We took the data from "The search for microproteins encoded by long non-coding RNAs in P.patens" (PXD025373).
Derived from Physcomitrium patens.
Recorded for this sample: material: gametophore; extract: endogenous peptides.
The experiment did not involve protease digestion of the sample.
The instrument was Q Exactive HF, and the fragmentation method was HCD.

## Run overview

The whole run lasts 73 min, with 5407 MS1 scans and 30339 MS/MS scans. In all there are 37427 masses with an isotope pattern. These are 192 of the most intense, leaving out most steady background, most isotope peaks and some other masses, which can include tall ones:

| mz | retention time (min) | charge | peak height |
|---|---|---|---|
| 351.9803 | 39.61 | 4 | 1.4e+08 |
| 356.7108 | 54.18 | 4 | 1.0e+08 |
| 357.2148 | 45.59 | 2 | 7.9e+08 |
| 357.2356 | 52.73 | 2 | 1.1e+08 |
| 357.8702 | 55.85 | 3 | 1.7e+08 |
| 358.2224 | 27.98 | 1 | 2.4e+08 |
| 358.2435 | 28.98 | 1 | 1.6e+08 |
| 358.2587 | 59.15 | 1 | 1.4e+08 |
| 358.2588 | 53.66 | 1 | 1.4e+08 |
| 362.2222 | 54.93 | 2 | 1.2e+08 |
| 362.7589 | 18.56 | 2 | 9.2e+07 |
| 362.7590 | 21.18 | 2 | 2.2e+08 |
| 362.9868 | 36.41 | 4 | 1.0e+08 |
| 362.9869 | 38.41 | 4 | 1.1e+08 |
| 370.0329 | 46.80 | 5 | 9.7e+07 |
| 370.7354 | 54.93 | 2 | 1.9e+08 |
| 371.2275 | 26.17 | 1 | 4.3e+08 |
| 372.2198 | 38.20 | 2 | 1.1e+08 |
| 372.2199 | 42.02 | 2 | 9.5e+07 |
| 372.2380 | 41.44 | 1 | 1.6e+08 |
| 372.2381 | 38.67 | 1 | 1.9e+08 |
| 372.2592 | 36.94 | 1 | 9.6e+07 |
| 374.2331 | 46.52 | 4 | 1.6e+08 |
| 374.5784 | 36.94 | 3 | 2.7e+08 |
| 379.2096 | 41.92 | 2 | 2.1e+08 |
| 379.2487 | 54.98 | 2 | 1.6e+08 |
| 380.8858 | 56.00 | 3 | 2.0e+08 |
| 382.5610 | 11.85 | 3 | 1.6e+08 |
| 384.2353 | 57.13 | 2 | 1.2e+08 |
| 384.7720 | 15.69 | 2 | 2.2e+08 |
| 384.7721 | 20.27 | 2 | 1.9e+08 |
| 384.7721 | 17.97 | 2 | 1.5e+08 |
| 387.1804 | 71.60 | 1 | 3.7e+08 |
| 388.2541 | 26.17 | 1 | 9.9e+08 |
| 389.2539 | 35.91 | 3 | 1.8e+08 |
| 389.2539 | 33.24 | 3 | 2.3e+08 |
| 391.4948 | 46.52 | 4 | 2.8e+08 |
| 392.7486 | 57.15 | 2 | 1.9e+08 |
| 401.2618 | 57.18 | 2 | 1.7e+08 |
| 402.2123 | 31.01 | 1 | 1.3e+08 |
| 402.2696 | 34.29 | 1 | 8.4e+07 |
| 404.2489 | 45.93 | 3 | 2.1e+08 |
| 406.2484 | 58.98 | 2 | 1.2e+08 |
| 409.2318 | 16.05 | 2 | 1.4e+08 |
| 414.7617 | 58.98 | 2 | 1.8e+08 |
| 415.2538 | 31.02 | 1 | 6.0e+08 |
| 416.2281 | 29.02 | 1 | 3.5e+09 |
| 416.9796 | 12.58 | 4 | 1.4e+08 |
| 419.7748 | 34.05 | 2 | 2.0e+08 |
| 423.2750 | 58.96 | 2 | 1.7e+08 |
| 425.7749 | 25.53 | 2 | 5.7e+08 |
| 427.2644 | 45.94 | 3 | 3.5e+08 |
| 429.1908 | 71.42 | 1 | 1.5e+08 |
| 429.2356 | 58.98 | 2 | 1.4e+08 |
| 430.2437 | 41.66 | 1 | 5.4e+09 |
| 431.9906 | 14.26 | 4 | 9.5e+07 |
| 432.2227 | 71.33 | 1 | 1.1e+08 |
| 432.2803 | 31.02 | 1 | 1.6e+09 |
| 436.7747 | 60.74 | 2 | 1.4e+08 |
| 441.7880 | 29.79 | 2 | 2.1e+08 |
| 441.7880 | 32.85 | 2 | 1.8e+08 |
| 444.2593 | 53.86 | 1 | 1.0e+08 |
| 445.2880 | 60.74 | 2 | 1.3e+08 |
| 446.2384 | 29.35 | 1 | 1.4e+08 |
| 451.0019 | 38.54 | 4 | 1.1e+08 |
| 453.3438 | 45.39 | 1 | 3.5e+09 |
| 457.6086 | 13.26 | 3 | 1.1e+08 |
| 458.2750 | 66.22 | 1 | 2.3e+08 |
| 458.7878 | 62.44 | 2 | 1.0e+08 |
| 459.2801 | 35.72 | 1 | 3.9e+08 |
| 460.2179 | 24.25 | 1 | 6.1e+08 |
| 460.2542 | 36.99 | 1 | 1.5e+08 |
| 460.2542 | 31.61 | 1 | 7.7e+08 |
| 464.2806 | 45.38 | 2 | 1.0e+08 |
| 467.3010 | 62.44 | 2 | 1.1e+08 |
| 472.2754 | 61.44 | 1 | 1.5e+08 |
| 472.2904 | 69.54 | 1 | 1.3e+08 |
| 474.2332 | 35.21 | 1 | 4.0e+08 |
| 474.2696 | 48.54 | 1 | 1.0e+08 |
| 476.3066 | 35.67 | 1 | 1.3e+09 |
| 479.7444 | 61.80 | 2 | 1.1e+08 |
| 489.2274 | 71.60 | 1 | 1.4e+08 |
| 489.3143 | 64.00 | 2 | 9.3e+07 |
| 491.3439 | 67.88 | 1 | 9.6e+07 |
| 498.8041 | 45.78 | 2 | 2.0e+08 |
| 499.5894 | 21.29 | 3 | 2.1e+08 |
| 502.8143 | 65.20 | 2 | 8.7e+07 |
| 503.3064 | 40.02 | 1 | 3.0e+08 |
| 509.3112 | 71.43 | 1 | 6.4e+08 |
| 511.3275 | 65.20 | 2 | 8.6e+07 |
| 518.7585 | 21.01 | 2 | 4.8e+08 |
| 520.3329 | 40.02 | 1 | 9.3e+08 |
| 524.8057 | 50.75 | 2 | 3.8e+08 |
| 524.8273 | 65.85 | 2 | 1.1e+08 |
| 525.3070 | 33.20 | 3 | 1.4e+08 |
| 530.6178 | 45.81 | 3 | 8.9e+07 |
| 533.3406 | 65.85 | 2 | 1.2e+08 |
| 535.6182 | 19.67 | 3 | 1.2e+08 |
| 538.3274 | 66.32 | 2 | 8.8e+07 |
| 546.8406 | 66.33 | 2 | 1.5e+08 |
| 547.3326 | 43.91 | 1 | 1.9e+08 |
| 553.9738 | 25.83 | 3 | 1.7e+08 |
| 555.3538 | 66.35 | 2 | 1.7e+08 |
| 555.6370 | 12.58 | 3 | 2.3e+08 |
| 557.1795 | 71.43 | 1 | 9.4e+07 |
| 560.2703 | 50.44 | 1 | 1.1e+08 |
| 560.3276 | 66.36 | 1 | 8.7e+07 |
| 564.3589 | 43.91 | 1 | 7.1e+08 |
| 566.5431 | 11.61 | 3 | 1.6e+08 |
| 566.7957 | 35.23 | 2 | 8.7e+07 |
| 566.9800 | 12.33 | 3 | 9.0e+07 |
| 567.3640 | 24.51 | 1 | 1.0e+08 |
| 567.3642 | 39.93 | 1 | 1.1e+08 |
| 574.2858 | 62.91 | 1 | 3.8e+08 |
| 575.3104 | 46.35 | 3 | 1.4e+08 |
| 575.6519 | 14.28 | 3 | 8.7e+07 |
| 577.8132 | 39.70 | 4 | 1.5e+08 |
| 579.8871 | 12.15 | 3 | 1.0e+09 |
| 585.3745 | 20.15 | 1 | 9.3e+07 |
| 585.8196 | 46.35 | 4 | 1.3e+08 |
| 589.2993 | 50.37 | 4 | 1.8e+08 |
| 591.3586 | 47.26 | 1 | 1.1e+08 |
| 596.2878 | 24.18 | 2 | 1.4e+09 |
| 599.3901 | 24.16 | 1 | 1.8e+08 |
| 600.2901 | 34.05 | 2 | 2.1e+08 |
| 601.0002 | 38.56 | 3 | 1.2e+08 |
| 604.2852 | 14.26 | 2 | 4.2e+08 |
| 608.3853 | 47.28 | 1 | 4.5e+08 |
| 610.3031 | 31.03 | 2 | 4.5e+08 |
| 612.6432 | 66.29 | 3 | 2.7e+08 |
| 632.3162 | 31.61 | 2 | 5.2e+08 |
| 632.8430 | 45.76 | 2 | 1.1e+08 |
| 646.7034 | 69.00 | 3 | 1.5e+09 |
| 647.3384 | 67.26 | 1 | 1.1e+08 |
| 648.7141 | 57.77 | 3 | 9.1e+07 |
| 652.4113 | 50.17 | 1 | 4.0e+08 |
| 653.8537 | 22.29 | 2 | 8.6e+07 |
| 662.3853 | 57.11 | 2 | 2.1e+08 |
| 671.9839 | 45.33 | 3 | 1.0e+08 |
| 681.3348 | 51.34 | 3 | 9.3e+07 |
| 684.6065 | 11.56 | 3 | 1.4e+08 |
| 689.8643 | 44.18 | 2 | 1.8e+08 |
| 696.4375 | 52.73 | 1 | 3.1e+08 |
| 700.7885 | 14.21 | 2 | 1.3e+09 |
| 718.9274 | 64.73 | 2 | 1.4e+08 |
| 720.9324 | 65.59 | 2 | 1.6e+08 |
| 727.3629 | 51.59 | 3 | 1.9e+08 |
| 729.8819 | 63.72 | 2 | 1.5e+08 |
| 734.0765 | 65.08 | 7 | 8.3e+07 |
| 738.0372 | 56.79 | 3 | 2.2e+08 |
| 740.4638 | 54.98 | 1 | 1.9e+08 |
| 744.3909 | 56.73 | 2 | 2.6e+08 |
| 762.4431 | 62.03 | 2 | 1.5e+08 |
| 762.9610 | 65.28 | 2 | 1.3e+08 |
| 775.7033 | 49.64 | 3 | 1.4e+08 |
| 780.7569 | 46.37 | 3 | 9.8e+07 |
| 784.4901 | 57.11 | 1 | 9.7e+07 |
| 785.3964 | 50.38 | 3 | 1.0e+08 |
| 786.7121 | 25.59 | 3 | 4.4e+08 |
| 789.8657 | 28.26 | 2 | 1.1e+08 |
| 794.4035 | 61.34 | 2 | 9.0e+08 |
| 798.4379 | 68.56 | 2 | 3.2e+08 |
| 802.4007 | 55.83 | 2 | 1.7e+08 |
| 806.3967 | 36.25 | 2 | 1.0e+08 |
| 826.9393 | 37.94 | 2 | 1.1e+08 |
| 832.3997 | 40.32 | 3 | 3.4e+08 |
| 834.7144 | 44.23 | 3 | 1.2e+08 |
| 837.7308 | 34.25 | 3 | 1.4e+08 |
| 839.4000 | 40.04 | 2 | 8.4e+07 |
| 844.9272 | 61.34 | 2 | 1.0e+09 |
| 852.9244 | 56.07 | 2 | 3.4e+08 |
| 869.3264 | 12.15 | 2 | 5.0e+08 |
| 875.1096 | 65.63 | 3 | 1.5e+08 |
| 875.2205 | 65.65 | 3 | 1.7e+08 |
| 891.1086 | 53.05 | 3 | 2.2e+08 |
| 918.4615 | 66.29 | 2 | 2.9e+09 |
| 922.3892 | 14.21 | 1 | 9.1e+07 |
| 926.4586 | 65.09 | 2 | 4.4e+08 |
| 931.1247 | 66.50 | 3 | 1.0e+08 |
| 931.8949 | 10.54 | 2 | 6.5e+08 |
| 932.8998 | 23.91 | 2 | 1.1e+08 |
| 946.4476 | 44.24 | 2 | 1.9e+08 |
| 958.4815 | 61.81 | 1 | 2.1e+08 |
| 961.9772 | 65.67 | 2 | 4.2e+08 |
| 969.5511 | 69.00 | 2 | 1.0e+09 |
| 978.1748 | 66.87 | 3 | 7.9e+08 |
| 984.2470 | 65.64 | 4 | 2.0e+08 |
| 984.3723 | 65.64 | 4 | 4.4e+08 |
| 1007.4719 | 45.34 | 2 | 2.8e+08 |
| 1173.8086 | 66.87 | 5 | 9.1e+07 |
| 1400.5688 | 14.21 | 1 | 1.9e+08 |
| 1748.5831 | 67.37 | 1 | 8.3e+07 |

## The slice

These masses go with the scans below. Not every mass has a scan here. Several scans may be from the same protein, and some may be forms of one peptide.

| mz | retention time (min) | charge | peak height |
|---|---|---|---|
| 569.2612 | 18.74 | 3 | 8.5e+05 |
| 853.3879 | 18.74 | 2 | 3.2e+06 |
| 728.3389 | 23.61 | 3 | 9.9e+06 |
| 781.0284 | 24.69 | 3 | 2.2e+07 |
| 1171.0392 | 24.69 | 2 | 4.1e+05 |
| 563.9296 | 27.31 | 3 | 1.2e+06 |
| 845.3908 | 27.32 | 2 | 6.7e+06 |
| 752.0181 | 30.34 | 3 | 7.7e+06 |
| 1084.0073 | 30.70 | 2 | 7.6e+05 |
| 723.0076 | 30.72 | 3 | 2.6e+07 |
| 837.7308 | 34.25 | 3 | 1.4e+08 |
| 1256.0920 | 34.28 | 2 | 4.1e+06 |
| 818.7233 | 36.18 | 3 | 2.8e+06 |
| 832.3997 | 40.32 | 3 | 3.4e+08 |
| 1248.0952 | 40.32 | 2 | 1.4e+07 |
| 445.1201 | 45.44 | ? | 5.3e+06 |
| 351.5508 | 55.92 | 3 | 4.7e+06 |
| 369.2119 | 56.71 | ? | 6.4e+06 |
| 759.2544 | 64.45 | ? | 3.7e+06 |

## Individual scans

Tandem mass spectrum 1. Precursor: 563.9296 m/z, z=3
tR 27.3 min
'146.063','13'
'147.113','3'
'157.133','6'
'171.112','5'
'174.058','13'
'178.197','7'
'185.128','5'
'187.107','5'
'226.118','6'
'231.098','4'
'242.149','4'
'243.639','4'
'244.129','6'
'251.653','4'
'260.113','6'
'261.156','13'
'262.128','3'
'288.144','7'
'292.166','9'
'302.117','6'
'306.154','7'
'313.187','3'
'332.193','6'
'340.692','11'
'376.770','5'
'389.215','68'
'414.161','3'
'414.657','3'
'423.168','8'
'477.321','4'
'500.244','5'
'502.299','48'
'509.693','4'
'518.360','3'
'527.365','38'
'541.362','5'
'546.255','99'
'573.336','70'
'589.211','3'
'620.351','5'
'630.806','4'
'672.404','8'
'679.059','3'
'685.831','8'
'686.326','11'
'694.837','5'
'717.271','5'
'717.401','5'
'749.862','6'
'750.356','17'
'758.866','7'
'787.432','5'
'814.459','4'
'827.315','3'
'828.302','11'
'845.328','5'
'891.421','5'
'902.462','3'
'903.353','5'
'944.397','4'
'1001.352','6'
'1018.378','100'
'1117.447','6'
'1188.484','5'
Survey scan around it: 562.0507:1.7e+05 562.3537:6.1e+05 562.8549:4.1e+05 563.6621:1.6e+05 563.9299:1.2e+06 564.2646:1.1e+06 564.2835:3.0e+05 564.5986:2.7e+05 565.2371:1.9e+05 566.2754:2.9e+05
ID: [+42.0106]-MQQDKDDDVALGANK [99%]
Fragment matches:
  146.063 a1
  147.113 y1
  157.133 AL-CO internal
  171.112 VA internal
  174.058 b1
  185.128 AL internal
  242.149 ALG internal
  244.129 y2-NH3
  251.653 y5 2+
  261.156 y2
  302.117 b2
  313.187 ALGA internal
  332.193 y3
  389.215 y4
  500.244 y10-H2O 2+
  502.299 y5
  509.693 b8 2+
  573.336 y6
  630.806 y12 2+
  672.404 y7
  685.831 y13-H2O 2+
  686.326 y13-NH3 2+
  694.837 y13 2+
  749.862 y14-H2O 2+
  750.356 y14-NH3 2+
  758.866 y14 2+
  787.432 y8
  902.462 y9
  903.353 b7
  1001.352 b8-NH3
  1018.378 b8
  1117.447 b9
  1188.484 b10
Probable co-eluting peptide: PPPPPPPPPPPPPPPGR [z=3] - b3 292.166, y6 620.351, y7 717.401, y8 814.459

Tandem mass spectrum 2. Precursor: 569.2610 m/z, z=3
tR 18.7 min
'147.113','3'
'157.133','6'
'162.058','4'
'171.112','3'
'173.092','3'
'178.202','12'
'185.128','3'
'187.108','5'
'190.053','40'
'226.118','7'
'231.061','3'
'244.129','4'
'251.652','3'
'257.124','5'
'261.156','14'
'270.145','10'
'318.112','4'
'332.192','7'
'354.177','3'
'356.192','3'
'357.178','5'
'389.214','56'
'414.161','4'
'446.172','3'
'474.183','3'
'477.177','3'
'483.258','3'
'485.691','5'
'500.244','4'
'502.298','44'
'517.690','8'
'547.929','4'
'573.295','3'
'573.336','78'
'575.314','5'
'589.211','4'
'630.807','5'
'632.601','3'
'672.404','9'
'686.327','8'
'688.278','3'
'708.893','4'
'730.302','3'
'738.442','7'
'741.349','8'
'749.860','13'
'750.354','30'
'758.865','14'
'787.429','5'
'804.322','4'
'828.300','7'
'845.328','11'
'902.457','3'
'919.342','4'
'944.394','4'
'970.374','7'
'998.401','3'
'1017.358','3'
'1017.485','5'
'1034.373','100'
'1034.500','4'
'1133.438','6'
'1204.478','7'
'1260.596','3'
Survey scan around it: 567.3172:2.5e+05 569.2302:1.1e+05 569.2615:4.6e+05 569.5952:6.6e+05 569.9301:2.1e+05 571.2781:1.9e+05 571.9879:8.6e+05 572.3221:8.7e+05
Against scan 1, this peptide measures about 15.99 Da heavier. Shared peaks include scan 1's y5, y5 2+, y6, y7, y8, y9, y12 2+ and y14 2+. Shifted by that mass, divided by the ion's charge: scan 1's b1 to 190.053, b2 to 318.112, b7 to 919.342, b8 to 1034.373, b8 2+ to 517.690.
ID: [+42.0106]-M[+15.9949]QQDKDDDVALGANK [99%]
Fragment matches:
  147.113 y1
  157.133 AL-CO internal
  162.058 a1
  171.112 VA internal
  185.128 AL internal
  190.053 b1
  231.061 DD internal
  244.129 y2-NH3
  251.652 y5 2+
  257.124 QQ internal
  261.156 y2
  318.112 b2
  332.192 y3
  356.192 LGAN internal
  389.214 y4
  446.172 b3
  474.183 DKDD internal
  500.244 y10-H2O 2+
  502.298 y5
  517.690 b8 2+
  547.929 prec-CH4SO 3+
  573.295 y11 2+
  573.336 y6
  630.807 y12 2+
  672.404 y7
  686.327 y13-NH3 2+
  749.860 y14-H2O 2+
  750.354 y14-NH3 2+
  758.865 y14 2+
  787.429 y8
  804.322 b6
  902.457 y9
  919.342 b7
  970.374 b8-CH4SO
  1017.485 y10
  1034.373 b8
  1133.438 b9
  1204.478 b10
  1260.596 y12

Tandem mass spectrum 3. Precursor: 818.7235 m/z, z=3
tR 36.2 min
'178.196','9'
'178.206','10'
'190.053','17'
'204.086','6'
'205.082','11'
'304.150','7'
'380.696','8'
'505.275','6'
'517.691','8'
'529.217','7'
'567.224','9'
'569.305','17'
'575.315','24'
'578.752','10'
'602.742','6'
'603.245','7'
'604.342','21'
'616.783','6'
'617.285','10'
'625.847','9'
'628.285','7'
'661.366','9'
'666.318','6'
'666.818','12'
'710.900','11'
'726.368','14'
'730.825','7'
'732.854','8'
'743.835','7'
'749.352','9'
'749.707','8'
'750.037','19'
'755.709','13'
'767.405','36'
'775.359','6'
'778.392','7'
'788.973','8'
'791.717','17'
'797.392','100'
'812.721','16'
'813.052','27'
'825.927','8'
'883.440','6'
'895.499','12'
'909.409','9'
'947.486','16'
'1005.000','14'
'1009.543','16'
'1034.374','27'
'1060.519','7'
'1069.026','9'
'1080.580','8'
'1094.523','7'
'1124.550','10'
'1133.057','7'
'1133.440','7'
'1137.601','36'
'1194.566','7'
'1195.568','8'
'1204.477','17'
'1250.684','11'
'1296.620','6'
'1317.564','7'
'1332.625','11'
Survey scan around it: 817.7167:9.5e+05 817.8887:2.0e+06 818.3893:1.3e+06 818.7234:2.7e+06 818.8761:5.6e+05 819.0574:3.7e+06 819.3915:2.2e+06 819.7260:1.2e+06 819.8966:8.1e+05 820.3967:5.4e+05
Compared with scan 2, this peptide measures about 748.39 Da heavier. Recurring here: that scan's b1, b8, b8 2+, b9 and b10. Moved by the same mass: scan 2's y1 to 895.499 (y8 here), y2 to 1009.543 (y9 here), y3 to 1080.580 (y10 here), y4 to 1137.601 (y11 here), y5 to 1250.684 (y12 here).
ID: [+42.0106]-M[+15.9949]QQDKDDDVALGANKYGTRSAL [99%]
Fragment matches:
  190.053 b1
  505.275 y9 2+
  517.691 b8 2+
  567.224 b9 2+
  569.305 y11 2+
  602.742 b10 2+
  603.245 b10 2+ iso1
  604.342 y6
  625.847 y12 2+
  661.366 y13 2+
  710.900 y14 2+
  755.709 y21 3+
  767.405 y7
  797.392 prec-CH4SO 3+
  812.721 prec-H2O 3+
  813.052 prec-NH3 3+
  825.927 y16 2+
  883.440 y17 2+
  895.499 y8
  947.486 y18 2+
  1005.000 y19 2+
  1009.543 y9
  1034.374 b8
  1060.519 y20-NH3 2+
  1069.026 y20 2+
  1080.580 y10
  1124.550 y21-NH3 2+
  1133.057 y21 2+
  1133.440 b9
  1137.601 y11
  1204.477 b10
  1250.684 y12
  1317.564 b11

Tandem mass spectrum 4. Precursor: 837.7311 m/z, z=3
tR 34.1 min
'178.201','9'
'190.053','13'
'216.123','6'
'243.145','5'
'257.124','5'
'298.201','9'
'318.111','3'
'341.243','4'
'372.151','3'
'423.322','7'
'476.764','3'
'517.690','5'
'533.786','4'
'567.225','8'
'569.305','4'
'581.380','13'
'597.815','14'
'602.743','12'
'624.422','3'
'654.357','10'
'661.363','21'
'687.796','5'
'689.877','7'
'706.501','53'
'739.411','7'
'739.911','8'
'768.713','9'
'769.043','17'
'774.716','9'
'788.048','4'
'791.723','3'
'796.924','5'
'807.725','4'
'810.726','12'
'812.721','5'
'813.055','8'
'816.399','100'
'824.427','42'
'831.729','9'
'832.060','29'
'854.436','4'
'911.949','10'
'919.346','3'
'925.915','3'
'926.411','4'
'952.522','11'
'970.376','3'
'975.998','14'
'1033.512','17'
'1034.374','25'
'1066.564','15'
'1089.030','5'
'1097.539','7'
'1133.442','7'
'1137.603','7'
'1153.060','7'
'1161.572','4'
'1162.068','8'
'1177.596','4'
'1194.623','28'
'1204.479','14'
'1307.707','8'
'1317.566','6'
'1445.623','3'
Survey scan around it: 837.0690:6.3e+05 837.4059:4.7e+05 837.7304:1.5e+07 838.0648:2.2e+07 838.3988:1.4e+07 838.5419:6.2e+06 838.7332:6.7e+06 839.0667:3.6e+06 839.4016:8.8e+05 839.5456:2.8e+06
Against scan 3, this peptide measures about 57.02 Da heavier. The peaks in common include scan 3's b1, b8, b8 2+, b9, b9 2+, b10, b10 2+ and b11. Shifted by that mass, divided by the ion's charge: scan 3's y6 to 661.363 (y7 here), y7 to 824.427 (y8 here), y8 to 952.522 (y9 here), y9 to 1066.564 (y10 here), y9 2+ to 533.786 (y10 2+ here).
ID: [+42.0106]-M[+15.9949]QQDKDDDVALGANKYGTRSALG [99%]
Fragment matches:
  190.053 b1
  243.145 y5-H2O 2+
  257.124 QQ internal
  318.111 b2
  372.151 QQD internal
  476.764 y9 2+
  517.690 b8 2+
  533.786 y10 2+
  567.225 b9 2+
  569.305 y11 2+
  597.815 y12 2+
  602.743 b10 2+
  654.357 y13 2+
  661.363 y7
  687.796 b12 2+
  689.877 y14 2+
  739.411 y15 2+
  739.911 y15 2+ iso1
  774.716 y22 3+
  796.924 y16 2+
  816.399 prec-CH4SO 3+
  824.427 y8
  831.729 prec-H2O 3+
  832.060 prec-NH3 3+
  854.436 y17 2+
  911.949 y18 2+
  919.346 b7
  925.915 b16 2+
  926.411 b16 2+ iso1
  952.522 y9
  970.376 b8-CH4SO
  975.998 y19 2+
  1033.512 y20 2+
  1034.374 b8
  1066.564 y10
  1089.030 y21-NH3 2+
  1097.539 y21 2+
  1133.442 b9
  1137.603 y11
  1153.060 y22-NH3 2+
  1161.572 y22 2+
  1162.068 y22 2+ iso1
  1177.596 y12-NH3
  1194.623 y12
  1204.479 b10
  1307.707 y13
  1317.566 b11
  1445.623 b13

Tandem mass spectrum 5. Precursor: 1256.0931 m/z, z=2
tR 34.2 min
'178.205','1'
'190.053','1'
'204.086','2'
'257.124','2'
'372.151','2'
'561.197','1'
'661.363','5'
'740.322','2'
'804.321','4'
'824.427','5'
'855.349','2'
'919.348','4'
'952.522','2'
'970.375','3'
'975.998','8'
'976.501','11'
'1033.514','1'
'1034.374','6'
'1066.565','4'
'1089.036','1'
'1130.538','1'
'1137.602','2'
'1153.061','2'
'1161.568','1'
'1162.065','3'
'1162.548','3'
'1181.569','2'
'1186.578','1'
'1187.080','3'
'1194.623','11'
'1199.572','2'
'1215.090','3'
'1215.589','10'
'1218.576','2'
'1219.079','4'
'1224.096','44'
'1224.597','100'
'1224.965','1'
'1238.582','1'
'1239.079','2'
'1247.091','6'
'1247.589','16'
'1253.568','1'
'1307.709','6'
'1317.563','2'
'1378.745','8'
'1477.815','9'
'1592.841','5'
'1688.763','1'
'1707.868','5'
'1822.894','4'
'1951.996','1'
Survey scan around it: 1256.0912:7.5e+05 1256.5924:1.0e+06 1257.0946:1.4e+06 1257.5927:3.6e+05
The same neutral mass as scan 4, at another charge and at about the same time. Shared peaks include that scan's y9, y10, y11, y12, y13, y19 2+, y20 2+ and y22 2+.
ID: [+42.0106]-M[+15.9949]QQDKDDDVALGANKYGTRSALG [99%]
Fragment matches:
  190.053 b1
  372.151 QQD internal
  561.197 b4
  661.363 y7
  740.322 b6-CH4SO
  804.321 b6
  824.427 y8
  855.349 b7-CH4SO
  919.348 b7
  952.522 y9
  970.375 b8-CH4SO
  975.998 y19 2+
  976.501 y19 2+ iso1
  1033.514 y20 2+
  1034.374 b8
  1066.565 y10
  1089.036 y21-NH3 2+
  1137.602 y11
  1153.061 y22-NH3 2+
  1161.568 y22 2+
  1194.623 y12
  1218.576 b22 2+
  1219.079 b22 2+ iso1
  1224.096 prec-CH4SO 2+
  1224.597 prec-CH4SO 2+ iso1
  1247.091 prec-H2O 2+
  1247.589 prec-NH3 2+
  1253.568 b11-CH4SO
  1307.709 y13
  1317.563 b11
  1378.745 y14
  1477.815 y15
  1592.841 y16
  1707.868 y17
  1822.894 y18

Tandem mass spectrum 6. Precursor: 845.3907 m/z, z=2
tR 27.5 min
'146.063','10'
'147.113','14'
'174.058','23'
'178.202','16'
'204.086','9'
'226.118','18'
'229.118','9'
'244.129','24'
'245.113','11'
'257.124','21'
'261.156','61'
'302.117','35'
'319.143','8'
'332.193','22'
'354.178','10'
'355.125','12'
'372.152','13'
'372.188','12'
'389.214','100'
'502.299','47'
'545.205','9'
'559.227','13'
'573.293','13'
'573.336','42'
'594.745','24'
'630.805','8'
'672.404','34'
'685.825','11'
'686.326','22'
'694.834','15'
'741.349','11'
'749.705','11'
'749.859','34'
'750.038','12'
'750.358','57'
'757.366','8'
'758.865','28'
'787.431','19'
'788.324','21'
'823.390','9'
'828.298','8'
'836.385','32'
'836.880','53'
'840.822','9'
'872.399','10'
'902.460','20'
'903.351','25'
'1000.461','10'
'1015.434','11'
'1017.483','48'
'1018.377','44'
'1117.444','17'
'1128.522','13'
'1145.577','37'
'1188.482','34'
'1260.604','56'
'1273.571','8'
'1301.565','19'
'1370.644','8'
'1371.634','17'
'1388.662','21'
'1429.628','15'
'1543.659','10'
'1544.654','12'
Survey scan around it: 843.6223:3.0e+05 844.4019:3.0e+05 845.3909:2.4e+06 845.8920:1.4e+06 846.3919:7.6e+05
Same neutral mass as scan 1, at another charge and at about the same time. The peaks in common include scan 1's y5, y6, y7, y8, y9, y12 2+, y13 2+ and y14 2+.
ID: [+42.0106]-MQQDKDDDVALGANK [99%]
Fragment matches:
  146.063 a1
  147.113 y1
  174.058 b1
  244.129 y2-NH3
  257.124 QQ internal
  261.156 y2
  302.117 b2
  332.193 y3
  372.152 QQD internal
  372.188 y4-NH3
  389.214 y4
  502.299 y5
  545.205 b4
  559.227 b9 2+
  573.293 y11 2+
  573.336 y6
  594.745 b10 2+
  630.805 y12 2+
  672.404 y7
  685.825 y13-H2O 2+
  686.326 y13-NH3 2+
  694.834 y13 2+
  749.859 y14-H2O 2+
  750.358 y14-NH3 2+
  758.865 y14 2+
  787.431 y8
  788.324 b6
  836.385 prec-H2O 2+
  836.880 prec-NH3 2+
  902.460 y9
  903.351 b7
  1000.461 y10-NH3
  1017.483 y10
  1018.377 b8
  1117.444 b9
  1145.577 y11
  1188.482 b10
  1260.604 y12
  1273.571 a11
  1301.565 b11
  1370.644 y13-H2O
  1371.634 y13-NH3
  1388.662 y13
  1429.628 b13
  1543.659 b14
  1544.654 b14 iso1

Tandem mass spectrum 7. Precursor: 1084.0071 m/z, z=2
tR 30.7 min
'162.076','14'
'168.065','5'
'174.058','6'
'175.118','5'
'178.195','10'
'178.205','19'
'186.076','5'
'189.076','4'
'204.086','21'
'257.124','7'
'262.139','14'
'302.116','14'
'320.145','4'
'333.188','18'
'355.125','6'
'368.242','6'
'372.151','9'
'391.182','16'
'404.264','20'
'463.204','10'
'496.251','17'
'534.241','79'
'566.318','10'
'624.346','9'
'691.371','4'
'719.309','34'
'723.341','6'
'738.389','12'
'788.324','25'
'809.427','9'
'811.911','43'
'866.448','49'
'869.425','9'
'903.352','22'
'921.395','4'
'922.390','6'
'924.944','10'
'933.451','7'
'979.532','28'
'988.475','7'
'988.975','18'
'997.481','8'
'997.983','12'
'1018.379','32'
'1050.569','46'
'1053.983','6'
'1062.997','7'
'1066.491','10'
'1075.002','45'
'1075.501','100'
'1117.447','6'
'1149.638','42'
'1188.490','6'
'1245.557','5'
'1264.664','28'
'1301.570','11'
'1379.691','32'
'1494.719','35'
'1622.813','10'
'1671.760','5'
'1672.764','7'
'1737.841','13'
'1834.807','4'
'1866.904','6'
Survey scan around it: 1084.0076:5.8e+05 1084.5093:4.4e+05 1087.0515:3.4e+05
Against scan 1, the neutral mass is about 477.23 Da heavier. Recurring here: scan 1's b1, b2, b7, b8, b9 and b10. Shifted by that mass: that scan's y1 to 624.346 (y5 here), y2 to 738.389 (y6 here), y3 to 809.427 (y7 here), y4 to 866.448 (y8 here), y5 to 979.532 (y9 here).
ID: [+42.0106]-MQQDKDDDVALGANKYGTR [99%]
Fragment matches:
  174.058 b1
  175.118 y1
  257.124 QQ internal
  302.116 b2
  333.188 y3
  372.151 QQD internal
  496.251 y4
  566.318 y11-H2O 2+
  624.346 y5
  738.389 y6
  788.324 b6
  809.427 y7
  811.911 y15 2+
  866.448 y8
  869.425 y16 2+
  903.352 b7
  924.944 y17-NH3 2+
  933.451 y17 2+
  979.532 y9
  988.475 y18-H2O 2+
  988.975 y18-NH3 2+
  997.481 y18 2+
  997.983 y18 2+ iso1
  1018.379 b8
  1050.569 y10
  1075.002 prec-H2O 2+
  1075.501 prec-NH3 2+
  1117.447 b9
  1149.638 y11
  1188.490 b10
  1264.664 y12
  1301.570 b11
  1379.691 y13
  1494.719 y14
  1622.813 y15
  1671.760 b15
  1672.764 b15 iso1
  1737.841 y16

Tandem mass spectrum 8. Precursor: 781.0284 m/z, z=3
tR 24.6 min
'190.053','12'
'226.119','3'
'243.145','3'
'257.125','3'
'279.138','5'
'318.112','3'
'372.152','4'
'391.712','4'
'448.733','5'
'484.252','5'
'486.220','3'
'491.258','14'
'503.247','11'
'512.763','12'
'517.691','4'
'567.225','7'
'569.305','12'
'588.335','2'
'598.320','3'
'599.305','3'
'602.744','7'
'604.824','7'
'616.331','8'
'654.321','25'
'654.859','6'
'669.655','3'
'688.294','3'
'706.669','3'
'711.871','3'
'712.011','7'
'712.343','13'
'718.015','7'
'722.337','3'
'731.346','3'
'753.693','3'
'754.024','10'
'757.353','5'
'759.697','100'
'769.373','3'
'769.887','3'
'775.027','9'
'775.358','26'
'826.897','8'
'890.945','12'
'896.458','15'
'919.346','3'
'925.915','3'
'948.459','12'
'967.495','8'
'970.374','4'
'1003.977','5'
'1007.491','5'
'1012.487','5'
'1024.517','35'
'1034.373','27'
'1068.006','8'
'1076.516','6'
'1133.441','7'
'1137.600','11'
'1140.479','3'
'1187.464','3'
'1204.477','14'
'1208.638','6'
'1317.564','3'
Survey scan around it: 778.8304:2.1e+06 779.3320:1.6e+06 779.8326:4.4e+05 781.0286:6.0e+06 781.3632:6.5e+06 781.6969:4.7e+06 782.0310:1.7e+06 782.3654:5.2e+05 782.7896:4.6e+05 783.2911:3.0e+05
Compared with scan 3, this peptide measures about 113.09 Da lighter. Recurring here: that scan's b1, b8, b8 2+, b9, b9 2+, b10, b10 2+ and b11. Shifted by that mass, divided by the ion's charge: that scan's y6 to 491.258 (y5 here), y7 to 654.321 (y6 here), y9 to 896.458 (y8 here), y9 2+ to 448.733 (y8 2+ here), y10 to 967.495 (y9 here).
ID: [+42.0106]-M[+15.9949]QQDKDDDVALGANKYGTRSA [99%]
Fragment matches:
  190.053 b1
  243.145 NK internal
  257.125 QQ internal
  318.112 b2
  372.152 QQD internal
  391.712 y7 2+
  448.733 y8 2+
  484.252 y9 2+
  491.258 y5
  512.763 y10 2+
  517.691 b8 2+
  567.225 b9 2+
  569.305 y11 2+
  602.744 b10 2+
  604.824 y12 2+
  654.321 y6
  711.871 y14 2+
  718.015 y20 3+
  759.697 prec-CH4SO 3+
  775.027 prec-H2O 3+
  775.358 prec-NH3 3+
  826.897 y16 2+
  890.945 y17 2+
  896.458 y8
  919.346 b7
  925.915 b16 2+
  948.459 y18 2+
  967.495 y9
  970.374 b8-CH4SO
  1003.977 y19-NH3 2+
  1007.491 y10-NH3
  1012.487 y19 2+
  1024.517 y10
  1034.373 b8
  1068.006 y20-NH3 2+
  1076.516 y20 2+
  1133.441 b9
  1137.600 y11
  1140.479 b10-CH4SO
  1204.477 b10
  1208.638 y12
  1317.564 b11

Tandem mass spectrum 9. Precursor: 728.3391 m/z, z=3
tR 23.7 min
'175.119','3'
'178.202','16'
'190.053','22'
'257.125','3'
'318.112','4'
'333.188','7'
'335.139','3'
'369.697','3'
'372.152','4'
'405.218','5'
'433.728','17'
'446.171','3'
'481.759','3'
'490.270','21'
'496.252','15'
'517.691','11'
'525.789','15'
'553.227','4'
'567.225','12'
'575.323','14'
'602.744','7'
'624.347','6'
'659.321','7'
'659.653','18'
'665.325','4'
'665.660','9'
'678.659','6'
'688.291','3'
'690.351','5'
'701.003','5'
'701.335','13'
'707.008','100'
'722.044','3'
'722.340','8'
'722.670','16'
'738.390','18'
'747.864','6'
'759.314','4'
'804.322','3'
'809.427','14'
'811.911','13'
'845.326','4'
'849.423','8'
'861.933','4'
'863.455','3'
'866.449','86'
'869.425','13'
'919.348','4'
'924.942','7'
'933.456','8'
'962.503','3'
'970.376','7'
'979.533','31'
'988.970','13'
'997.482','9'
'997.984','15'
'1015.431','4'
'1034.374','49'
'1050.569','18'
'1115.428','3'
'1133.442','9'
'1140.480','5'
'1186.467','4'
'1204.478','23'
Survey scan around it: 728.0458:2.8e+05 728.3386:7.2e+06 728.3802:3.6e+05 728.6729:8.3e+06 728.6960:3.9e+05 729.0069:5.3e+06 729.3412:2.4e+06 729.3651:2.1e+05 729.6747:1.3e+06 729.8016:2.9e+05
Against scan 7, the neutral mass is about 16.00 Da heavier. Recurring here: scan 7's y7, y8, y9, y10, y15 2+, y16 2+, y17 2+ and y18 2+. Shifted by that mass: scan 7's b1 to 190.053, b2 to 318.112, b6 to 804.322, b7 to 919.348, b8 to 1034.374.
ID: [+42.0106]-M[+15.9949]QQDKDDDVALGANKYGTR [99%]
Fragment matches:
  175.119 y1
  190.053 b1
  257.125 QQ internal
  318.112 b2
  333.188 y3
  369.697 y6 2+
  372.152 QQD internal
  405.218 y7 2+
  433.728 y8 2+
  446.171 b3
  481.759 y9-NH3 2+
  490.270 y9 2+
  496.252 y4
  517.691 b8 2+
  525.789 y10 2+
  567.225 b9 2+
  575.323 y11 2+
  602.744 b10 2+
  624.347 y5
  665.325 y18 3+
  665.660 y18 3+ iso1
  690.351 y13 2+
  707.008 prec-CH4SO 3+
  722.340 prec-H2O 3+
  722.670 prec-NH3 3+
  738.390 y6
  747.864 y14 2+
  804.322 b6
  809.427 y7
  811.911 y15 2+
  849.423 y8-NH3
  866.449 y8
  869.425 y16 2+
  919.348 b7
  924.942 y17-NH3 2+
  933.456 y17 2+
  962.503 y9-NH3
  970.376 b8-CH4SO
  979.533 y9
  988.970 y18-NH3 2+
  997.482 y18 2+
  997.984 y18 2+ iso1
  1034.374 b8
  1050.569 y10
  1115.428 b9-H2O
  1133.442 b9
  1140.480 b10-CH4SO
  1186.467 b10-H2O
  1204.478 b10

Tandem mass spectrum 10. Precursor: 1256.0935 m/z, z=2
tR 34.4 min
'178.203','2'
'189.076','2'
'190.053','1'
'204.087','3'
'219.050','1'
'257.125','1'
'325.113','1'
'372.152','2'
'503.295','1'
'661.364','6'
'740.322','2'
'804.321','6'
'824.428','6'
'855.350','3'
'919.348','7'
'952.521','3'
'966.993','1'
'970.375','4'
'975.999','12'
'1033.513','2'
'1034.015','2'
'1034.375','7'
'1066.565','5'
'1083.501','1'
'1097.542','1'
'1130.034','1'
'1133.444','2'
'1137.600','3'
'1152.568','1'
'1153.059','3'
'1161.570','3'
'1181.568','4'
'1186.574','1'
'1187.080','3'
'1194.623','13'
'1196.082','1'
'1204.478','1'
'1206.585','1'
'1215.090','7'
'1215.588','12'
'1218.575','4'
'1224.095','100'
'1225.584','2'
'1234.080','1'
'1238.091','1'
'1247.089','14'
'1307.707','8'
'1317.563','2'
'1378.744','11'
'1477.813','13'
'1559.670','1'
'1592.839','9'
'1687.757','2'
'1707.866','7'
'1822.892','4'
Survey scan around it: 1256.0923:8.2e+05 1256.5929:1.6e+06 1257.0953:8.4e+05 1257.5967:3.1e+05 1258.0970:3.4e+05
The same precursor as scan 5 and at about the same time. The peaks in common include scan 5's y14, y15, y16, y17, y18, y19 2+, y20 2+ and y22 2+.
ID: [+42.0106]-M[+15.9949]QQDKDDDVALGANKYGTRSALG [99%]
Fragment matches:
  190.053 b1
  257.125 QQ internal
  372.152 QQD internal
  503.295 y5
  661.364 y7
  740.322 b6-CH4SO
  804.321 b6
  824.428 y8
  855.350 b7-CH4SO
  919.348 b7
  952.521 y9
  966.993 y19-H2O 2+
  970.375 b8-CH4SO
  975.999 y19 2+
  1033.513 y20 2+
  1034.015 y20 2+ iso1
  1034.375 b8
  1066.565 y10
  1097.542 y21 2+
  1133.444 b9
  1137.600 y11
  1152.568 y22-H2O 2+
  1153.059 y22-NH3 2+
  1161.570 y22 2+
  1194.623 y12
  1204.478 b10
  1218.575 b22 2+
  1224.095 prec-CH4SO 2+
  1247.089 prec-H2O 2+
  1307.707 y13
  1317.563 b11
  1378.744 y14
  1477.813 y15
  1559.670 b14
  1592.839 y16
  1687.757 b15
  1707.866 y17
  1822.892 y18

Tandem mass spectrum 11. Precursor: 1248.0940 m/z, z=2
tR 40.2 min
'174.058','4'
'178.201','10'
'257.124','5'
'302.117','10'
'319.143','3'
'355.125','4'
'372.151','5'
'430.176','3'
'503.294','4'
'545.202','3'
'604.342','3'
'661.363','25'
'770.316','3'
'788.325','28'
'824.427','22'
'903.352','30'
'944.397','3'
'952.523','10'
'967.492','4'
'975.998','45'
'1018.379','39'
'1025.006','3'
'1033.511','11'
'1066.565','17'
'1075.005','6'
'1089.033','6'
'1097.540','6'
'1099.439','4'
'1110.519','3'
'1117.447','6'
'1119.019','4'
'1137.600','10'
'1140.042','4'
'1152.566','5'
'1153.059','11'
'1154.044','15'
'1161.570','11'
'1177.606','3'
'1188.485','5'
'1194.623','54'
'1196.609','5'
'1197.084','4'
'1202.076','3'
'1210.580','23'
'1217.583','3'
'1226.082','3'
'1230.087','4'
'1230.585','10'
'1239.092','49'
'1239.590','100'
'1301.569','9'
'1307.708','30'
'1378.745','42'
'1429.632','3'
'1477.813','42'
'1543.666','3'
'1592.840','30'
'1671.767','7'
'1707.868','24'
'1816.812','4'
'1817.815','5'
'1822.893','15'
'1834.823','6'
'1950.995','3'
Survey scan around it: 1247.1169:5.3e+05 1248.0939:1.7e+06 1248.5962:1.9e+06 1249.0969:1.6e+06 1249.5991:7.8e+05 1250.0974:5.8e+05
Against scan 4, this peptide measures about 16.00 Da lighter. The peaks in common include that scan's y10, y11, y12, y13, y19 2+, y20 2+, y21 2+ and y22 2+. Shifted by that mass: that scan's b1 to 174.058, b2 to 302.117, b7 to 903.352, b8 to 1018.379, b9 to 1117.447.
ID: [+42.0106]-MQQDKDDDVALGANKYGTRSALG [99%]
Fragment matches:
  174.058 b1
  257.124 QQ internal
  302.117 b2
  372.151 QQD internal
  430.176 b3
  503.294 y5
  545.202 b4
  604.342 y6
  661.363 y7
  770.316 b6-H2O
  788.325 b6
  824.427 y8
  903.352 b7
  952.523 y9
  967.492 y19-NH3 2+
  975.998 y19 2+
  1018.379 b8
  1025.006 y20-NH3 2+
  1033.511 y20 2+
  1066.565 y10
  1075.005 b19 2+
  1089.033 y21-NH3 2+
  1097.540 y21 2+
  1099.439 b9-H2O
  1117.447 b9
  1137.600 y11
  1152.566 y22-H2O 2+
  1153.059 y22-NH3 2+
  1154.044 b21 2+
  1161.570 y22 2+
  1177.606 y12-NH3
  1188.485 b10
  1194.623 y12
  1202.076 b22-NH3 2+
  1210.580 b22 2+
  1239.092 prec-H2O 2+
  1239.590 prec-NH3 2+
  1301.569 b11
  1307.708 y13
  1378.745 y14
  1429.632 b13
  1477.813 y15
  1543.666 b14
  1592.840 y16
  1671.767 b15
  1707.868 y17
  1816.812 b16-H2O
  1817.815 b16-NH3
  1822.893 y18
  1834.823 b16
  1950.995 y19

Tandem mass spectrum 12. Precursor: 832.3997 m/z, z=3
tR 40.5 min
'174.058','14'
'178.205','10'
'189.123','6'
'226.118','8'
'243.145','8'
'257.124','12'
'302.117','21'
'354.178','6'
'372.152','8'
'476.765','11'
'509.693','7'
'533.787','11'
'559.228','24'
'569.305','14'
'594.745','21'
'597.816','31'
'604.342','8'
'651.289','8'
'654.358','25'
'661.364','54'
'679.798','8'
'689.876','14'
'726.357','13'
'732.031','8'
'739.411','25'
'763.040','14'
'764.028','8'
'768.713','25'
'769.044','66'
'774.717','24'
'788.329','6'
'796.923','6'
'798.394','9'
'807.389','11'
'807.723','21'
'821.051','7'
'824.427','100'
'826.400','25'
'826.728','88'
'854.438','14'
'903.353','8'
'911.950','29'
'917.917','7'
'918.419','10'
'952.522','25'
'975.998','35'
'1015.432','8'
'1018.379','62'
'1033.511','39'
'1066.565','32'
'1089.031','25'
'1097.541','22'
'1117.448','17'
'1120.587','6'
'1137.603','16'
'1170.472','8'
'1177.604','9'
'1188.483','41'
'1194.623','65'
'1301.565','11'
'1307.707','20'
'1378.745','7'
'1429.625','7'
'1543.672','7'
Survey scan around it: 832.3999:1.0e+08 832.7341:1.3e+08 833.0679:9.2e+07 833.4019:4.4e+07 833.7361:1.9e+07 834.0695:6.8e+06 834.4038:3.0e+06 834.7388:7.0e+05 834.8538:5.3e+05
The same neutral mass as scan 11, in a different charge state and at about the same time. Shared peaks include that scan's y10, y11, y12, y13, y14, y19 2+, y20 2+ and y21 2+.
ID: [+42.0106]-MQQDKDDDVALGANKYGTRSALG [99%]
Fragment matches:
  174.058 b1
  189.123 y2
  243.145 y5-H2O 2+
  257.124 QQ internal
  302.117 b2
  372.152 QQD internal
  476.765 y9 2+
  509.693 b8 2+
  533.787 y10 2+
  559.228 b9 2+
  569.305 y11 2+
  594.745 b10 2+
  597.816 y12 2+
  604.342 y6
  651.289 b11 2+
  654.358 y13 2+
  661.364 y7
  679.798 b12 2+
  689.876 y14 2+
  732.031 y21 3+
  739.411 y15 2+
  774.717 y22 3+
  788.329 b6
  796.923 y16 2+
  824.427 y8
  826.400 prec-H2O 3+
  826.728 prec-NH3 3+
  854.438 y17 2+
  903.353 b7
  911.950 y18 2+
  917.917 b16 2+
  918.419 b16 2+ iso1
  952.522 y9
  975.998 y19 2+
  1018.379 b8
  1033.511 y20 2+
  1066.565 y10
  1089.031 y21-NH3 2+
  1097.541 y21 2+
  1117.448 b9
  1137.603 y11
  1170.472 b10-H2O
  1177.604 y12-NH3
  1188.483 b10
  1194.623 y12
  1301.565 b11
  1307.707 y13
  1378.745 y14
  1429.625 b13
  1543.672 b14

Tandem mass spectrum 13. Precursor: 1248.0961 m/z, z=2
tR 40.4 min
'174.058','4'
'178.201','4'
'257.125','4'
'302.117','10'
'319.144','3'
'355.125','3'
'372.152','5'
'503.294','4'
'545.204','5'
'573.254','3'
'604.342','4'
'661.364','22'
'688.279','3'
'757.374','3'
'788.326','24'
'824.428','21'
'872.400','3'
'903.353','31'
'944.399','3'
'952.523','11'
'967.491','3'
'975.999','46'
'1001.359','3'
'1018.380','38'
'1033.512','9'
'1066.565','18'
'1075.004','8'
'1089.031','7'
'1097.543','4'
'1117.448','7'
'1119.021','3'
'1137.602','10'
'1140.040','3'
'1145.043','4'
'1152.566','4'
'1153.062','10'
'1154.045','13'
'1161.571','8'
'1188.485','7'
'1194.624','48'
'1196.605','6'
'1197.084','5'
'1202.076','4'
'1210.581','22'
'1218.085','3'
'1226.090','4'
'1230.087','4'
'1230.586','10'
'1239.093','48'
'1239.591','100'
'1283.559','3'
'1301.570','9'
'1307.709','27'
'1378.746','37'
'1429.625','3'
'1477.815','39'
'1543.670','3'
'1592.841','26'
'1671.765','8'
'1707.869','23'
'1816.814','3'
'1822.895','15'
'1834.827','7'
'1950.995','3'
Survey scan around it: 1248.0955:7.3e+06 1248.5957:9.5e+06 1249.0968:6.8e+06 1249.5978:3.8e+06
The same neutral mass as scan 12, in a different charge state and at about the same time. Shared peaks include that scan's y10, y11, y12, y13, y14, y19 2+, y20 2+ and y21 2+.
ID: [+42.0106]-MQQDKDDDVALGANKYGTRSALG [99%]
Fragment matches:
  174.058 b1
  257.125 QQ internal
  302.117 b2
  372.152 QQD internal
  503.294 y5
  545.204 b4
  604.342 y6
  661.364 y7
  788.326 b6
  824.428 y8
  903.353 b7
  952.523 y9
  967.491 y19-NH3 2+
  975.999 y19 2+
  1001.359 b8-NH3
  1018.380 b8
  1033.512 y20 2+
  1066.565 y10
  1075.004 b19 2+
  1089.031 y21-NH3 2+
  1097.543 y21 2+
  1117.448 b9
  1137.602 y11
  1145.043 b21-H2O 2+
  1152.566 y22-H2O 2+
  1153.062 y22-NH3 2+
  1154.045 b21 2+
  1161.571 y22 2+
  1188.485 b10
  1194.624 y12
  1202.076 b22-NH3 2+
  1210.581 b22 2+
  1239.093 prec-H2O 2+
  1239.591 prec-NH3 2+
  1283.559 b11-H2O
  1301.570 b11
  1307.709 y13
  1378.746 y14
  1429.625 b13
  1477.815 y15
  1543.670 b14
  1592.841 y16
  1671.765 b15
  1707.869 y17
  1816.814 b16-H2O
  1822.895 y18
  1834.827 b16
  1950.995 y19

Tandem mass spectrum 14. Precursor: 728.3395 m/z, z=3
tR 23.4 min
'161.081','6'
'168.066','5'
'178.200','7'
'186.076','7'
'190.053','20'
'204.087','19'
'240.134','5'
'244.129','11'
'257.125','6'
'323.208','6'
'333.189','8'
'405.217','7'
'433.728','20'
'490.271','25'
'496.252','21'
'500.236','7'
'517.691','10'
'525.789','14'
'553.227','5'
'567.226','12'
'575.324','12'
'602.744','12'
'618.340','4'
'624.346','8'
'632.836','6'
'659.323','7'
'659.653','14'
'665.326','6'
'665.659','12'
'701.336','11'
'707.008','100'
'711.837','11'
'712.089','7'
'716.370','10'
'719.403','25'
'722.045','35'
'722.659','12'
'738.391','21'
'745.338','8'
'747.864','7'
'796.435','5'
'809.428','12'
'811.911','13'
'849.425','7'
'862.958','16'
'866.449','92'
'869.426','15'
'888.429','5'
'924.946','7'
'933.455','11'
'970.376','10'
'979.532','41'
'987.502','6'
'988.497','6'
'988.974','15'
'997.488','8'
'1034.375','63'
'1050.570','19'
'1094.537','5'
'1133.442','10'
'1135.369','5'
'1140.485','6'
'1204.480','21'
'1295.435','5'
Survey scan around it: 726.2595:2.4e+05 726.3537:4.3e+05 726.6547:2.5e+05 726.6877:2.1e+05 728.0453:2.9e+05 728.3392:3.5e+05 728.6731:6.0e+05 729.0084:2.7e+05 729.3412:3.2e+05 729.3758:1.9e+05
The same precursor as scan 9 and at about the same time. Shared peaks include scan 9's y10 2+, y11 2+, y14 2+, y15 2+, y16 2+, y17 2+, y18 2+ and y18 3+.
ID: [+42.0106]-M[+15.9949]QQDKDDDVALGANKYGTR [99%]
Fragment matches:
  190.053 b1
  244.129 DK internal
  257.125 QQ internal
  333.189 y3
  405.217 y7 2+
  433.728 y8 2+
  490.271 y9 2+
  496.252 y4
  517.691 b8 2+
  525.789 y10 2+
  567.226 b9 2+
  575.324 y11 2+
  602.744 b10 2+
  624.346 y5
  632.836 y12 2+
  665.326 y18 3+
  665.659 y18 3+ iso1
  707.008 prec-CH4SO 3+
  722.659 prec-NH3 3+
  738.391 y6
  747.864 y14 2+
  809.428 y7
  811.911 y15 2+
  849.425 y8-NH3
  866.449 y8
  869.426 y16 2+
  924.946 y17-NH3 2+
  933.455 y17 2+
  970.376 b8-CH4SO
  979.532 y9
  988.974 y18-NH3 2+
  997.488 y18 2+
  1034.375 b8
  1050.570 y10
  1133.442 b9
  1140.485 b10-CH4SO
  1204.480 b10

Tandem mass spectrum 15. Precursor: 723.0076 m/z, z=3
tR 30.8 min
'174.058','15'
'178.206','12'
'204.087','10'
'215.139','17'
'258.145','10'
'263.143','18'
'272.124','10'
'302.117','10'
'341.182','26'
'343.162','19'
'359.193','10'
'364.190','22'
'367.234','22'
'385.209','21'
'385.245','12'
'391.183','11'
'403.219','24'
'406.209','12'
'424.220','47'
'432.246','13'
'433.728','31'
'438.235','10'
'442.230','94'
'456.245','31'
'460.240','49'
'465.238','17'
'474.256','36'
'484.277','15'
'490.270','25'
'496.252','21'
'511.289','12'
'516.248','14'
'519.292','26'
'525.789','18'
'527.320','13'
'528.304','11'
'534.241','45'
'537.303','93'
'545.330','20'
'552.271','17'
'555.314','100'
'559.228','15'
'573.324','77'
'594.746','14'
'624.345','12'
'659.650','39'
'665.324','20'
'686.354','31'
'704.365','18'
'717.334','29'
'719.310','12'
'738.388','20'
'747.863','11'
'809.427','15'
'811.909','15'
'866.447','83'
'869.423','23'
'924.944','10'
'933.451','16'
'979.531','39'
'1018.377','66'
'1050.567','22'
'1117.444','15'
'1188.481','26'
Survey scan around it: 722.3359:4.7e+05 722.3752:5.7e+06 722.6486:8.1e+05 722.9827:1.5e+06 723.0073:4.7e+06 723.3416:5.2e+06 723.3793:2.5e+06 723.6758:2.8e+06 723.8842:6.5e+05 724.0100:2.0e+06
The same neutral mass as scan 7, at another charge and at about the same time. The peaks in common include that scan's y6, y7, y8, y9, y10, y15 2+, y16 2+ and y17 2+.
ID: [+42.0106]-MQQDKDDDVALGANKYGTR [99%]
Fragment matches:
  174.058 b1
  302.117 b2
  406.209 NKY internal
  433.728 y8 2+
  490.270 y9 2+
  496.252 y4
  525.789 y10 2+
  559.228 b9 2+
  594.746 b10 2+
  624.345 y5
  665.324 y18 3+
  717.334 prec-NH3 3+
  738.388 y6
  747.863 y14 2+
  809.427 y7
  811.909 y15 2+
  866.447 y8
  869.423 y16 2+
  924.944 y17-NH3 2+
  933.451 y17 2+
  979.531 y9
  1018.377 b8
  1050.567 y10
  1117.444 b9
  1188.481 b10

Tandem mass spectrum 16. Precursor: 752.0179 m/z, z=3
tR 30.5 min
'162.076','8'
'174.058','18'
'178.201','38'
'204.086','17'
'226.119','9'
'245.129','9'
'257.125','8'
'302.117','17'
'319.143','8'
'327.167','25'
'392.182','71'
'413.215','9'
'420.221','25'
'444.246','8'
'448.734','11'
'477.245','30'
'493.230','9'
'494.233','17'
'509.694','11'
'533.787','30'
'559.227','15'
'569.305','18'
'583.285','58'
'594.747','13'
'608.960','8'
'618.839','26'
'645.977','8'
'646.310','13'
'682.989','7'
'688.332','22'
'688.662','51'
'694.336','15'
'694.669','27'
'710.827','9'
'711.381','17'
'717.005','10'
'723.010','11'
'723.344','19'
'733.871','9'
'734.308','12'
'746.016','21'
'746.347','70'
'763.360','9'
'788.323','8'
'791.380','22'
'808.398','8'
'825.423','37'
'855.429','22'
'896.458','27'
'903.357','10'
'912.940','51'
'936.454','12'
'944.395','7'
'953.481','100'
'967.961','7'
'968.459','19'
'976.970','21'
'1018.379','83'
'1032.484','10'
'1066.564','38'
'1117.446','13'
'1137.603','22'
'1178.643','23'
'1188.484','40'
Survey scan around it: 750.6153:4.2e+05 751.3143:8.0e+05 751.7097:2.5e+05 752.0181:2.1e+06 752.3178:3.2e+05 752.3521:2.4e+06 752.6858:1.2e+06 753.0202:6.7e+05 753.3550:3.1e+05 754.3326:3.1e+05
Against scan 15, this peptide measures about 87.03 Da heavier. The peaks in common include scan 15's b1, b2, b8, b9, b9 2+, b10 and b10 2+. Shifted by that mass: that scan's y4 to 583.285 (y5 here), y5 to 711.381 (y6 here), y6 to 825.423 (y7 here), y7 to 896.458 (y8 here), y8 to 953.481 (y9 here).
ID: [+42.0106]-MQQDKDDDVALGANKYGTRS [99%]
Fragment matches:
  174.058 b1
  257.125 QQ internal
  302.117 b2
  413.215 y7 2+
  420.221 y4
  448.734 y8 2+
  477.245 y9 2+
  509.694 b8 2+
  533.787 y10 2+
  559.227 b9 2+
  569.305 y11 2+
  583.285 y5
  594.747 b10 2+
  608.960 y17 3+
  618.839 y12 2+
  694.336 y19 3+
  694.669 y19 3+ iso1
  711.381 y6
  733.871 y14 2+
  746.016 prec-H2O 3+
  746.347 prec-NH3 3+
  788.323 b6
  791.380 y15 2+
  808.398 y7-NH3
  825.423 y7
  855.429 y16 2+
  896.458 y8
  903.357 b7
  912.940 y17 2+
  936.454 y9-NH3
  953.481 y9
  967.961 y18-H2O 2+
  968.459 y18-NH3 2+
  976.970 y18 2+
  1018.379 b8
  1032.484 y19-NH3 2+
  1066.564 y10
  1117.446 b9
  1137.603 y11
  1188.484 b10

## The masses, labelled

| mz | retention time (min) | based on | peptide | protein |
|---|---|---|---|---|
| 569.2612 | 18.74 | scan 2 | [+42.0106]-M[+15.9949]QQDKDDDVALGANK | Uncharacterized protein (A9SPX3) |
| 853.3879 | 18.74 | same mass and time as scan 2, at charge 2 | [+42.0106]-M[+15.9949]QQDKDDDVALGANK | Uncharacterized protein (A9SPX3) |
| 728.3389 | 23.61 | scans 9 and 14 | [+42.0106]-M[+15.9949]QQDKDDDVALGANKYGTR | Uncharacterized protein (A9SPX3) |
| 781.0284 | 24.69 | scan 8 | [+42.0106]-M[+15.9949]QQDKDDDVALGANKYGTRSA | Uncharacterized protein (A9SPX3) |
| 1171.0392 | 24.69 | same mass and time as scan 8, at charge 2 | [+42.0106]-M[+15.9949]QQDKDDDVALGANKYGTRSA | Uncharacterized protein (A9SPX3) |
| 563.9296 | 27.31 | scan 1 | [+42.0106]-MQQDKDDDVALGANK | Uncharacterized protein (A9SPX3) |
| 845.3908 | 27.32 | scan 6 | [+42.0106]-MQQDKDDDVALGANK | Uncharacterized protein (A9SPX3) |
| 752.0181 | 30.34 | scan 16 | [+42.0106]-MQQDKDDDVALGANKYGTRS | Uncharacterized protein (A9SPX3) |
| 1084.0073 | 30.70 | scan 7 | [+42.0106]-MQQDKDDDVALGANKYGTR | Uncharacterized protein (A9SPX3) |
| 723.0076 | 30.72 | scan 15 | [+42.0106]-MQQDKDDDVALGANKYGTR | Uncharacterized protein (A9SPX3) |
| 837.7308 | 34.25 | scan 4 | [+42.0106]-M[+15.9949]QQDKDDDVALGANKYGTRSALG | Uncharacterized protein (A9SPX3) |
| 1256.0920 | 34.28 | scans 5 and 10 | [+42.0106]-M[+15.9949]QQDKDDDVALGANKYGTRSALG | Uncharacterized protein (A9SPX3) |
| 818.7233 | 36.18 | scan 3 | [+42.0106]-M[+15.9949]QQDKDDDVALGANKYGTRSAL | Uncharacterized protein (A9SPX3) |
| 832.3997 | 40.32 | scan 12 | [+42.0106]-MQQDKDDDVALGANKYGTRSALG | Uncharacterized protein (A9SPX3) |
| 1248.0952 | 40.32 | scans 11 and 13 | [+42.0106]-MQQDKDDDVALGANKYGTRSALG | Uncharacterized protein (A9SPX3) |
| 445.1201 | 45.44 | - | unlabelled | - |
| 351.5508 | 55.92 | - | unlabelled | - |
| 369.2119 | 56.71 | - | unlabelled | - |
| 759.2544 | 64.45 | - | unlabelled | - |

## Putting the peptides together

- Scans 1, 2, 3, 4, 5, 6, 7, 8, 9, 10, 11, 12, 13, 14, 15 and 16: 6 peptides of Uncharacterized protein (LOC112281367, A9SPX3). These scans cover residues 1-23 of its 289 residues.